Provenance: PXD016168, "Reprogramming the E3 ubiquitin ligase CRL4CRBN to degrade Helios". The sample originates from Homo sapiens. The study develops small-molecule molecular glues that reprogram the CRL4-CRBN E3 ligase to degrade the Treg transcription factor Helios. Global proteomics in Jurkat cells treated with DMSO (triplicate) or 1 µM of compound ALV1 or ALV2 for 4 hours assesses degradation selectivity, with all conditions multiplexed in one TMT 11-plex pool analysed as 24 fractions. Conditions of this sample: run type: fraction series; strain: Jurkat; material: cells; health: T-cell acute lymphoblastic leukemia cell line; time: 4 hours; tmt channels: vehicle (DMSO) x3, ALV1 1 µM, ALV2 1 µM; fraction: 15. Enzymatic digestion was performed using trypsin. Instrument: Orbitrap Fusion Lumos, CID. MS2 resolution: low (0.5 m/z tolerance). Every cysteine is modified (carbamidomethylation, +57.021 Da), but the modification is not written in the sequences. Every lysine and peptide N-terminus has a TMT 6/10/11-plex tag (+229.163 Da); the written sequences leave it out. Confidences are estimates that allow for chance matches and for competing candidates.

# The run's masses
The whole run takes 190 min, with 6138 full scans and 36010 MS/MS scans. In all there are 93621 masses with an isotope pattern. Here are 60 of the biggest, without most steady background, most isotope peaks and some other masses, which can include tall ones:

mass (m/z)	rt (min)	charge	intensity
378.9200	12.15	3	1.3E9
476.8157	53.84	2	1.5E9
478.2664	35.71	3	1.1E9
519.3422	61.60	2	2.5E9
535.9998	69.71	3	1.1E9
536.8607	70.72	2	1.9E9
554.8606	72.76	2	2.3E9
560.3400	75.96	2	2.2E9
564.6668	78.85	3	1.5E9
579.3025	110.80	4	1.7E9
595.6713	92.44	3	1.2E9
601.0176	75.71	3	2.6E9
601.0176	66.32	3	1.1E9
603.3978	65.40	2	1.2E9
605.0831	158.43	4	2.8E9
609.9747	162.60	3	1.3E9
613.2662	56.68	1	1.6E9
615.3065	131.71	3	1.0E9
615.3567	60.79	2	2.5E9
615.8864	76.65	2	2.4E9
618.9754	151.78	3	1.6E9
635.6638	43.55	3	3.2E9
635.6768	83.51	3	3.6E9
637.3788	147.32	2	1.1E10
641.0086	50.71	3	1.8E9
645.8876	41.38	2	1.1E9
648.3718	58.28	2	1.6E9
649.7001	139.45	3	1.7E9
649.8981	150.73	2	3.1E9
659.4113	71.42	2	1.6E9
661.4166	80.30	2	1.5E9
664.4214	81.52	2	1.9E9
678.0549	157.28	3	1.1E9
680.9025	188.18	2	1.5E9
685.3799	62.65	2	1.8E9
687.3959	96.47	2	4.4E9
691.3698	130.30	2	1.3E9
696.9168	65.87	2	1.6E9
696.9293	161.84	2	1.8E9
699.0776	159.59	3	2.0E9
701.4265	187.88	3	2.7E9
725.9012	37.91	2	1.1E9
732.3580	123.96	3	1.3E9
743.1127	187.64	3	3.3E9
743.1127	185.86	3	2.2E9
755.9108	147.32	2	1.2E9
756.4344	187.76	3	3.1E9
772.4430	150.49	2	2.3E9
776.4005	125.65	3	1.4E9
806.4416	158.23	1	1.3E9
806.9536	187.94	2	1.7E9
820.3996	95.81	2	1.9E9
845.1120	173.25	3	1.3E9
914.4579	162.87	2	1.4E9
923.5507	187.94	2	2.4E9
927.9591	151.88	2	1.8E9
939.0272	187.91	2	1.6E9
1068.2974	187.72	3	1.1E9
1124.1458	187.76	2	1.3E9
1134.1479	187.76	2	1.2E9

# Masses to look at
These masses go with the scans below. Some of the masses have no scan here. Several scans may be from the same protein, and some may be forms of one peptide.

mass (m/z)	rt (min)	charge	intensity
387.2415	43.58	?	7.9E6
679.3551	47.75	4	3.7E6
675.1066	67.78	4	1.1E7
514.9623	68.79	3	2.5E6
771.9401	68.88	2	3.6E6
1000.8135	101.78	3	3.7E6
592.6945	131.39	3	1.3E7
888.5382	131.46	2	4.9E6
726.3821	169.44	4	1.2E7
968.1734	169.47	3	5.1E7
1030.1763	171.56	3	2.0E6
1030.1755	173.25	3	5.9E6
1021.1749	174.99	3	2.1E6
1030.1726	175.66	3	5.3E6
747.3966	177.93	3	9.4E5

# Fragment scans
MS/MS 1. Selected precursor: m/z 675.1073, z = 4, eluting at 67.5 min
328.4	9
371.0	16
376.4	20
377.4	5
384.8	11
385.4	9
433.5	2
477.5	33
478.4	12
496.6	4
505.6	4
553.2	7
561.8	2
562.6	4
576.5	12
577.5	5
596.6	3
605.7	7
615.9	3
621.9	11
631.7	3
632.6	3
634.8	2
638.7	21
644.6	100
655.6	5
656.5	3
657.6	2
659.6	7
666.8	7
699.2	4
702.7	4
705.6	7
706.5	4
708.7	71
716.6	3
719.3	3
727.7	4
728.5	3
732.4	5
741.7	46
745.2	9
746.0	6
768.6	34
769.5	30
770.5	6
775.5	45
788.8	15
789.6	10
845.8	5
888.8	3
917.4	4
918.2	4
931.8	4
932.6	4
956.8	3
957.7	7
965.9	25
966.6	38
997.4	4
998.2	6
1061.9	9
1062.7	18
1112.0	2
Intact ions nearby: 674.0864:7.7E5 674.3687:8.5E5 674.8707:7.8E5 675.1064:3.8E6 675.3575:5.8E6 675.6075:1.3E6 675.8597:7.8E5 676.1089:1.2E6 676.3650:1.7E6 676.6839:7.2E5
Shortlist:
- SHSGGIPGSLSGGISHNSMEVTK, 0.99
Protein: Rap1 GTPase-activating protein 2 (RAP1GAP2, Q684P5)
Annotated peaks: b5++ 328.4 | y1+ 376.4 | y1+ isotope 377.4 | b6++ 384.8 | y2+ 477.5 | y2+ isotope 478.4 | y3+ 576.5 | y3+ isotope 577.5 | b5+ 655.6 | b5+ isotope 656.5 | y4+ 705.6 | y4+ isotope 706.5 | y11++ 716.6 | y12++ 745.2 | b6+ 768.6 | y13++ 788.8 | y17++ 965.9 | b20++ 1061.9

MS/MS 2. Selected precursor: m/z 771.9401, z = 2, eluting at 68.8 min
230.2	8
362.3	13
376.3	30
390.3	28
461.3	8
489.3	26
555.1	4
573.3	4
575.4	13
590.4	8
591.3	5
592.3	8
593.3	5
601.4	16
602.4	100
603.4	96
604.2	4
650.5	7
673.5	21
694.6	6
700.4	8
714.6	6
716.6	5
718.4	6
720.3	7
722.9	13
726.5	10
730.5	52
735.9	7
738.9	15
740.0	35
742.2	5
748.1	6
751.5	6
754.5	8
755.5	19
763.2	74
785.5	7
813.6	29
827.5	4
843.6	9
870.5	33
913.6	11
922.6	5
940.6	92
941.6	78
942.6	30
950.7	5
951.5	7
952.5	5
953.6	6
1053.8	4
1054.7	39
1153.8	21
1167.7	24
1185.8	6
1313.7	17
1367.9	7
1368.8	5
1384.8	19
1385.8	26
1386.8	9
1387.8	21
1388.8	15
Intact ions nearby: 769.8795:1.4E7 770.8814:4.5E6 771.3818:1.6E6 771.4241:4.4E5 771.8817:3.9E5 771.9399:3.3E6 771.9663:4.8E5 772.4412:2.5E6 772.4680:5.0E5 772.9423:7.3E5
Shortlist:
- CVNPLGAPEK, 0.99
Protein: Receptor-type tyrosine-protein phosphatase C (PTPRC, P08575)
Annotated peaks: a1+ 362.3 | y1+ 376.3 | b1+ 390.3 | a2+ 461.3 | b2+ 489.3 | a3+ 575.4 | y3+ 602.4 | y4+ 673.5 | b4+ 700.4 | y5+ 730.5 | precursor-H2O++ 763.2 | a5+ 785.5 | b5+ 813.6 | y6+ 843.6 | b6+ 870.5 | a7+ 913.6 | y7-H2O+ 922.6 | y7+ 940.6 | y8+ 1054.7 | y9+ 1153.8 | b9+ 1167.7

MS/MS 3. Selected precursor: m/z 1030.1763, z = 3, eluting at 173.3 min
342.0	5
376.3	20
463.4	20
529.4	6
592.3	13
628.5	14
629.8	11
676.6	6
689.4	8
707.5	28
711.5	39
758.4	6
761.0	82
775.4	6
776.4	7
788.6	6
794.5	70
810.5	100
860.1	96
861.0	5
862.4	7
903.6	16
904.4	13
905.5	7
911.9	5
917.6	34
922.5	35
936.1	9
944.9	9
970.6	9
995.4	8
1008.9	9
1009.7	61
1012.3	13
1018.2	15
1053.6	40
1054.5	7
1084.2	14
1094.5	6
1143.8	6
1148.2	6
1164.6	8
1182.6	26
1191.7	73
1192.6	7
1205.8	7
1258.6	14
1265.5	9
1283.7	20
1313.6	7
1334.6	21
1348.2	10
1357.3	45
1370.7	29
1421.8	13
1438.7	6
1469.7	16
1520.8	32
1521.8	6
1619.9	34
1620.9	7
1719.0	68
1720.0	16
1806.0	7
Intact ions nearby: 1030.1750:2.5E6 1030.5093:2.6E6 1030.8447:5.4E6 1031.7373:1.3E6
Shortlist:
- VTVVCEPEDYVVVSTEMQSS[+27.9949]ESK, 0.90
Protein: Bifunctional purine biosynthesis protein ATIC (ATIC, P31939)
Annotated peaks: y1+ 376.3 | y2+ 463.4 | b3+ 529.4 | y3+ 592.3 | b4+ 628.5 | y4-H2O+ 689.4 | y4+ 707.5 | b10++ 711.5 | b11++ 761.0 | b5+ 788.6 | y5+ 794.5 | b12++ 810.5 | b13++ 860.1 | b14++ 903.6 | b6+ 917.6 | y6+ 922.5 | b15-H2O++ 944.9 | b16-H2O++ 1009.7 | y7+ 1053.6 | y7+ isotope 1054.5 | b17++ 1084.2 | b8+ 1143.8 | b18++ 1148.2 | y8-H2O+ 1164.6 | y8+ 1182.6 | b19++ 1191.7 | b9+ 1258.6 | y9+ 1283.7 | b21++ 1313.6 | b22-H2O++ 1348.2 | b22++ 1357.3 | y10+ 1370.7 | b10+ 1421.8 | y11+ 1469.7 | b11+ 1520.8 | b11+ isotope 1521.8 | b12+ 1619.9 | b12+ isotope 1620.9 | b13+ 1719.0 | b13+ isotope 1720.0 | b14+ 1806.0

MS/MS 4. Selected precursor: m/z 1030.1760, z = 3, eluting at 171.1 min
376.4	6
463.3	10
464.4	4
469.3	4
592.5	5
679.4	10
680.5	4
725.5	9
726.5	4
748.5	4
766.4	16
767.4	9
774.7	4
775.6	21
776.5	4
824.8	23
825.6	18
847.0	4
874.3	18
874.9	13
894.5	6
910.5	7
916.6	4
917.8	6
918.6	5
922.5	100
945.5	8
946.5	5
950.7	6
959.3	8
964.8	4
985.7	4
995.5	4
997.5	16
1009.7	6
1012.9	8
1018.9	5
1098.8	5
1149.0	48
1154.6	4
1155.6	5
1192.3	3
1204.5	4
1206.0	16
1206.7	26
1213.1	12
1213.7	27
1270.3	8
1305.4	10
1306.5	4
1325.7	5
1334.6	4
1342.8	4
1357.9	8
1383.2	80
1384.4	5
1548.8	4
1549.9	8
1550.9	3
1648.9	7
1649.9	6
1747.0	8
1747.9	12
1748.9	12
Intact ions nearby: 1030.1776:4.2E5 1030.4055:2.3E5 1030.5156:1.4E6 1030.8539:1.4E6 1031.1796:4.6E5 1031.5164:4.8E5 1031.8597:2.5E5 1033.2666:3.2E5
Shortlist:
- VT[+27.9949]VVCEPEDYVVVSTEMQSSESK, 0.35
- something unlisted, 0.65
Protein: Bifunctional purine biosynthesis protein ATIC (ATIC, P31939), if the peptide is right
Annotated peaks: y1+ 376.4 | y2+ 463.3 | y3+ 592.5 | y4+ 679.4 | y4+ isotope 680.5 | b10++ 725.5 | y5-H2O+ 748.5 | y5+ 766.4 | y5+ isotope 767.4 | b12++ 824.8 | b13++ 874.3 | y6+ 894.5 | b14++ 917.8 | b6+ 945.5 | b6+ isotope 946.5 | y15-H2O++ 950.7 | y8+ 1154.6 | b19++ 1206.0 | y10-NH3+ 1325.7 | y10+ 1342.8 | b11+ 1548.8 | b13+ 1747.0

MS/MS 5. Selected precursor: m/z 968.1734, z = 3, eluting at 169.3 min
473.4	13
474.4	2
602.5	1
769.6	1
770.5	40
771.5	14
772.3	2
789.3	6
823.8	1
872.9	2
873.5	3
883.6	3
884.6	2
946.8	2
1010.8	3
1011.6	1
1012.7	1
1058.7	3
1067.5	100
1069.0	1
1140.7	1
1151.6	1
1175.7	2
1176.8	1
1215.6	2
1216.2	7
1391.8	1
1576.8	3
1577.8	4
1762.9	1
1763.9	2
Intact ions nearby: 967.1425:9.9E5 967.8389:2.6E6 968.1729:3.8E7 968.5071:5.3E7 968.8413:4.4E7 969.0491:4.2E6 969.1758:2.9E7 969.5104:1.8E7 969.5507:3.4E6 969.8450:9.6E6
Shortlist:
- TVYQYQYTNWSVEQLPAEPK, 0.99
Protein: Receptor-type tyrosine-protein phosphatase C (PTPRC, P08575)
Annotated peaks: y2+ 473.4 | y2+ isotope 474.4 | y3+ 602.5 | y5+ 770.5 | y5+ isotope 771.5 | b10++ 789.3 | b12-H2O++ 872.9 | y6+ 883.6 | b13++ 946.8 | b14++ 1010.8 | b6+ 1012.7 | b15++ 1067.5 | y8+ 1140.7 | b7+ 1175.7 | b7+ isotope 1176.8 | b10+ 1576.8 | b12+ 1762.9

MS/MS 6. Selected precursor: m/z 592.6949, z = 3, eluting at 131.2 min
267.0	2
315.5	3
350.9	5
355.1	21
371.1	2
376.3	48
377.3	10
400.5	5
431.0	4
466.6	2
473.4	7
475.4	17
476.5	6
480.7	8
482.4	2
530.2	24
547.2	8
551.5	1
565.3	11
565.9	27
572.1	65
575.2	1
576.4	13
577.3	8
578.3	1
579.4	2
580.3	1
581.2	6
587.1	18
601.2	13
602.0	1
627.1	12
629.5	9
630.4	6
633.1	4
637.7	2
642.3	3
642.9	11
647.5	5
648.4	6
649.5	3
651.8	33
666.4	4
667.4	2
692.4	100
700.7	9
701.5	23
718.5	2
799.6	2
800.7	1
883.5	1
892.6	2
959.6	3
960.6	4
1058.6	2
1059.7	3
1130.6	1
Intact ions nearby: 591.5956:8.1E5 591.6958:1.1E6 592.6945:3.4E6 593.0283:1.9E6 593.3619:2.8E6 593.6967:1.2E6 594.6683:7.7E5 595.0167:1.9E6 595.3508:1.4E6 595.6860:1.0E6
Shortlist:
- TTFSPPVVAATVK, 0.99
Protein: Rap1 GTPase-activating protein 2 (RAP1GAP2, Q684P5)
Annotated peaks: y1+ 376.3 | y1+ isotope 377.3 | y6-H2O++ 400.5 | b6++ 431.0 | y2+ 475.4 | y2+ isotope 476.5 | b7++ 480.7 | b8++ 530.2 | y9-H2O++ 547.2 | b9++ 565.3 | y3+ 576.4 | precursor-H2O+++ 587.1 | b10++ 601.2 | y4-H2O+ 629.5 | y4+ 647.5 | b4-H2O+ 648.4 | b4-H2O+ isotope 649.5 | b11++ 651.8 | b4+ 666.4 | b4+ isotope 667.4 | y5-H2O+ or b12++ 700.7 | b7+ 959.6 | b8+ 1058.6

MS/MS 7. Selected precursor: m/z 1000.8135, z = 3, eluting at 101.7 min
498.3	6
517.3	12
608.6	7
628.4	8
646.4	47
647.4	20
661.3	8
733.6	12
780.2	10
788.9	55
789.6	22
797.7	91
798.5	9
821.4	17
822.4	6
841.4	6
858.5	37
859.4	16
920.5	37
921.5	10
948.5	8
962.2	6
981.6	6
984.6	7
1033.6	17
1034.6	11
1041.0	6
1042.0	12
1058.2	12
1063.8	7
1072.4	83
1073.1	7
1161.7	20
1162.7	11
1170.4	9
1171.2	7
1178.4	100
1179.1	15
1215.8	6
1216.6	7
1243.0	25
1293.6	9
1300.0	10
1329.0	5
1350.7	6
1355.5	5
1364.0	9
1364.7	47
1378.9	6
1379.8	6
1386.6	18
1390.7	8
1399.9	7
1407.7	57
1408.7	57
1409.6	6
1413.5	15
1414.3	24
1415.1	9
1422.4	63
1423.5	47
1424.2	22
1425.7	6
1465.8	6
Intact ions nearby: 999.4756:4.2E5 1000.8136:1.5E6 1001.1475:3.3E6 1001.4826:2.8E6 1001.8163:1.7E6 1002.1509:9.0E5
Shortlist:
- NGN[-17.0265]YCVLQMDQSYKPDENEVR, 0.45
- N[-17.0265]GNYCVLQMDQSYKPDENEVR, 0.30
- something unlisted, 0.25
Protein: Bifunctional purine biosynthesis protein ATIC (ATIC, P31939), if the peptide is right
Annotated peaks (top candidate): b3+ 498.3 | y4+ 517.3 | y5-H2O+ 628.4 | y5+ 646.4 | y5+ isotope 647.4 | b4+ 661.3 | y10++ 733.6 | y11++ 797.7 | b5+ 821.4 | b5+ isotope 822.4 | y7-NH3+ 841.4 | y7+ 858.5 | y7+ isotope 859.4 | b6+ or y13++ 920.5 | y14++ 984.6 | b7+ 1033.6 | b7+ isotope 1034.6 | y15++ 1041.0 | b14++ 1072.4 | b8+ 1161.7 | b8+ isotope 1162.7 | b16++ 1178.4 | y8+ 1215.8 | b18++ 1300.0 | b19++ 1364.0 | y9+ 1378.9 | b10-NH3+ 1390.7 | b10+ 1407.7 | b10+ isotope 1408.7 | b20++ 1413.5 | y10+ 1465.8

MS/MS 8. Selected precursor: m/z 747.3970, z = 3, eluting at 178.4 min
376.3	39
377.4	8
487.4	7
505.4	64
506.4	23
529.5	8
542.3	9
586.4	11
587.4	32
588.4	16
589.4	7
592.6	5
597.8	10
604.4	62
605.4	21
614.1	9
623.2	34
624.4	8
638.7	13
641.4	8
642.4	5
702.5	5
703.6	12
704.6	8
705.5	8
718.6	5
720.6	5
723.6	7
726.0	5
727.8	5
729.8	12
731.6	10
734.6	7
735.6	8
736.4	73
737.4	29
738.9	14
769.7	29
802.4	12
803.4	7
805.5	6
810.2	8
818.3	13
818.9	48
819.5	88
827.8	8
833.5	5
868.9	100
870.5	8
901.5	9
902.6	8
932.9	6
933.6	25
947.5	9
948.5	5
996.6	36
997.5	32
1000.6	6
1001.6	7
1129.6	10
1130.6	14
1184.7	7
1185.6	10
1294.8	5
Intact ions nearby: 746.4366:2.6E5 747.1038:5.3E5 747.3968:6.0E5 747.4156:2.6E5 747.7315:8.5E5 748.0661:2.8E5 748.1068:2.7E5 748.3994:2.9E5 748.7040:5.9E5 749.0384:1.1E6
Shortlist:
- DDYIPYPSIDEVVEK, 0.99
Protein: Rap1 GTPase-activating protein 2 (RAP1GAP2, Q684P5)
Annotated peaks: y1+ 376.3 | y1+ isotope 377.4 | y2-H2O+ 487.4 | y2+ 505.4 | y2+ isotope 506.4 | y3-H2O+ 586.4 | y3-NH3+ 587.4 | y3-NH3+ isotope 588.4 | y3+ 604.4 | y3+ isotope 605.4 | y9-H2O++ 614.1 | y9++ 623.2 | y4+ 703.6 | b4+ 736.4 | b4+ isotope 737.4 | b11++ 769.7 | a5+ 805.5 | b12++ 818.9 | b5+ 833.5 | y6+ 947.5 | b6+ 996.6 | y8-NH3+ 1130.6

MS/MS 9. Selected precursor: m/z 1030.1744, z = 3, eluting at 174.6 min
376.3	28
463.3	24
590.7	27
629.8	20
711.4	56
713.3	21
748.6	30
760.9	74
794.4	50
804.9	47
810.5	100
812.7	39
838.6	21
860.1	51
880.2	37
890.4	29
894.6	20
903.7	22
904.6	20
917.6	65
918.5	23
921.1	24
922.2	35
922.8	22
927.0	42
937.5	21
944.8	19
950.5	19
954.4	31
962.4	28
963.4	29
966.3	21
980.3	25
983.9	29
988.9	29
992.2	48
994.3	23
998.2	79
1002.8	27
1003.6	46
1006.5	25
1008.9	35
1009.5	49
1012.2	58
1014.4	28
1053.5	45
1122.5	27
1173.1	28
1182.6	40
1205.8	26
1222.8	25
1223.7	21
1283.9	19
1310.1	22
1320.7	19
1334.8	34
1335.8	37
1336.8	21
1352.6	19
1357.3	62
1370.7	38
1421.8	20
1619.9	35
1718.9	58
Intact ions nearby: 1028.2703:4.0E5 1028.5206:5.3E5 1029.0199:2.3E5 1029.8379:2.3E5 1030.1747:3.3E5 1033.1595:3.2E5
Same precursor as scan 3. A modification may sit on another residue here, which would move the fragments between the two sites. The peaks in common include that scan's b14++, b22++, y1+, y2+, y5+, y7+, y8+ and y10+.
Shortlist:
- VTVVCEPEDYVVVSTEMQS[+27.9949]SESK, 0.65
- VTVVCEPEDYVVVSTEMQSS[+27.9949]ESK, 0.20
- something unlisted, 0.15
Protein: Bifunctional purine biosynthesis protein ATIC (ATIC, P31939)
Annotated peaks (top candidate): y1+ 376.3 | y2+ 463.3 | b9++ 629.8 | b11++ 760.9 | y5+ 794.4 | b12++ 810.5 | b13++ 860.1 | b14-H2O++ 894.6 | b14++ 903.7 | b6+ 917.6 | b6+ isotope 918.5 | b15++ 954.4 | b16-H2O++ 1009.5 | b7+ 1014.4 | y7+ 1053.5 | y8+ 1182.6 | b19++ 1205.8 | y10-H2O+ 1352.6 | b22++ 1357.3 | y10+ 1370.7 | b10+ 1421.8 | b12+ 1619.9 | b13+ 1718.9

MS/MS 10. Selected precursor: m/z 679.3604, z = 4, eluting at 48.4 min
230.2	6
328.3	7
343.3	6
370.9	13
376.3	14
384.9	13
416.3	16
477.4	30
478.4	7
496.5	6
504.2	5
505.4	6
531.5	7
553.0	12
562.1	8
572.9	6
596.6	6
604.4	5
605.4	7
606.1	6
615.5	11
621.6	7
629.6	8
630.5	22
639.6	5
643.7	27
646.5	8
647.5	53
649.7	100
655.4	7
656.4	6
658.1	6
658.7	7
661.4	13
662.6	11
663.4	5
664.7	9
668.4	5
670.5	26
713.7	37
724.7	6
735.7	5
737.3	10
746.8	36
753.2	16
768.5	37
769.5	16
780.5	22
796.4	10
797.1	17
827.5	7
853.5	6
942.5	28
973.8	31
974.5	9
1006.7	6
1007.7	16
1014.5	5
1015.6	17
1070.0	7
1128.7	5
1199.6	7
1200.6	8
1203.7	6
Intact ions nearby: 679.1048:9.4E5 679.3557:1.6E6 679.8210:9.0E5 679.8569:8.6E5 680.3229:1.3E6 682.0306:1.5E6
Compared with scan 1, this peptide measures about 17.01 Da heavier. Recurring here: that scan's b5+, b5++, b6+, b6++, y1+ and y2+. Shifted by that mass, divided by the ion's charge: scan 1's b20++ to 1070.0, y13++ to 797.1.
Shortlist:
- SHSGGIPGSLSGGISHN[+0.9840]SM[+15.9949]EVTK, 0.50
- SHSGGIPGSLSGGISHNSM[+15.9949]EVTK via the M+1 peak, 0.35
Protein: Rap1 GTPase-activating protein 2 (RAP1GAP2, Q684P5)
Annotated peaks (top candidate): b5++ 328.3 | y1+ 376.3 | b6++ 384.9 | y2+ 477.4 | y2+ isotope 478.4 | b9++ 505.4 | b11++ 605.4 | y17+++ 649.7 | b5+ 655.4 | b20+++ 713.7 | b21+++ 746.8 | b6+ 768.5 | b6+ isotope 769.5 | b22+++ 780.5 | y13++ 797.1 | y14++ 853.5 | y17++ 973.8 | b20++ 1070.0 | y22++ 1199.6

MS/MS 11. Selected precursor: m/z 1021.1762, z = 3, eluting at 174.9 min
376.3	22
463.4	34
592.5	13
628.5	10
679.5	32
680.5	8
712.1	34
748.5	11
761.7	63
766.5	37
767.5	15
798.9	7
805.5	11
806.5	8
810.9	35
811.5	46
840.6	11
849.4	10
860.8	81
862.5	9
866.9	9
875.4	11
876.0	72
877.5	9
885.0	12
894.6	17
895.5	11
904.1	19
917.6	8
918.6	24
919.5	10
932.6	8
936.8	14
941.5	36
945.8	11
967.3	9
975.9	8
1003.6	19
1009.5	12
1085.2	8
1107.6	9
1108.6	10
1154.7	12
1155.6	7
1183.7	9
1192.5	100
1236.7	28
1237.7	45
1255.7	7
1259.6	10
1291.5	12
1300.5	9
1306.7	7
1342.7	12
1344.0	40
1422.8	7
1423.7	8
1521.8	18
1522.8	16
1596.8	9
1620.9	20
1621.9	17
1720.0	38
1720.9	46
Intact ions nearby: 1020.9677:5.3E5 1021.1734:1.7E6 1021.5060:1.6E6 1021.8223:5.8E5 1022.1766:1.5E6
Shortlist: no reliable match

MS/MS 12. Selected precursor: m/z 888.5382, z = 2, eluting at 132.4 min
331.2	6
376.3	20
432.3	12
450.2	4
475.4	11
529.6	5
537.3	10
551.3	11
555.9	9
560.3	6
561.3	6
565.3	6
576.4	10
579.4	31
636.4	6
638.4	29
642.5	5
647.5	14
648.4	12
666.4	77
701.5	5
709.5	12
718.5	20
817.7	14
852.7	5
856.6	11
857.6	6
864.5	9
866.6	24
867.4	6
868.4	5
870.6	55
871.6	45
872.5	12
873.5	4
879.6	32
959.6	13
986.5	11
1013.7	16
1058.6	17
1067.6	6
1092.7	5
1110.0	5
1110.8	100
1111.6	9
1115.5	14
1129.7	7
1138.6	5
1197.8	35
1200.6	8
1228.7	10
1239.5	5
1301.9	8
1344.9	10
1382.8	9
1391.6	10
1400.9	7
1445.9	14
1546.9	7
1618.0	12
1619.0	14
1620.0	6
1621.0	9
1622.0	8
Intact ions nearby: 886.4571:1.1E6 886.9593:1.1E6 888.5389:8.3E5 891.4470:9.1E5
The same neutral mass as scan 6, at another charge. Shared peaks include that scan's b4+, b7+, b8+, y1+, y2+, y3+ and y4+.
Shortlist:
- TTFSPPVVAATVK, 0.99
Protein: Rap1 GTPase-activating protein 2 (RAP1GAP2, Q684P5)
Annotated peaks: b1+ 331.2 | y1+ 376.3 | b2+ 432.3 | y2+ 475.4 | a3+ 551.3 | y9++ 555.9 | y3+ 576.4 | b3+ 579.4 | a4+ 638.4 | y4+ 647.5 | b4+ 666.4 | y5-NH3+ 701.5 | y5+ 718.5 | y6+ 817.7 | precursor-H2O++ 879.6 | b7+ 959.6 | y8+ 1013.7 | b8+ 1058.6 | y9-H2O+ 1092.7 | y9+ 1110.8 | b9+ 1129.7 | y10+ 1197.8 | b10+ 1200.6 | b11+ 1301.9 | y11+ 1344.9 | b12-H2O+ 1382.8 | b12+ 1400.9 | y12+ 1445.9

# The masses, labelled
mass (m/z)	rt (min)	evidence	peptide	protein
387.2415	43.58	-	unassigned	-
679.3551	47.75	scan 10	SHSGGIPGSLSGGISHN[+0.9840]SM[+15.9949]EVTK (uncertain)	RAP1GAP2
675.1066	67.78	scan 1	SHSGGIPGSLSGGISHNSMEVTK	RAP1GAP2
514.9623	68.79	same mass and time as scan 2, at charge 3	CVNPLGAPEK	PTPRC
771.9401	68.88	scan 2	CVNPLGAPEK	PTPRC
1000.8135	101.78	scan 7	NGN[-17.0265]YCVLQMDQSYKPDENEVR (only a guess)	ATIC, if the peptide is right
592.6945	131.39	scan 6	TTFSPPVVAATVK	RAP1GAP2
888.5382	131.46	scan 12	TTFSPPVVAATVK	RAP1GAP2
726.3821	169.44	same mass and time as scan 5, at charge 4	TVYQYQYTNWSVEQLPAEPK	PTPRC
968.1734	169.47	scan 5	TVYQYQYTNWSVEQLPAEPK	PTPRC
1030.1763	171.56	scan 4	VT[+27.9949]VVCEPEDYVVVSTEMQSSESK (only a guess)	ATIC, if the peptide is right
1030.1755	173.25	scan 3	VTVVCEPEDYVVVSTEMQSS[+27.9949]ESK	ATIC
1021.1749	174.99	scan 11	unassigned	-
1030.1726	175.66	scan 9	VTVVCEPEDYVVVSTEMQS[+27.9949]SESK (site uncertain)	ATIC
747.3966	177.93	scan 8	DDYIPYPSIDEVVEK	RAP1GAP2

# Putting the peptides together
- Scans 1, 6, 8, 10 and 12: 3 peptides of Rap1 GTPase-activating protein 2 (RAP1GAP2, Q684P5). These scans cover residues 83-97 and 518-553 of its 730 residues.
- Scans 2 and 5: 2 peptides of Receptor-type tyrosine-protein phosphatase C (PTPRC, P08575). These scans cover residues 1116-1135 and 1261-1270 of its 1306 residues.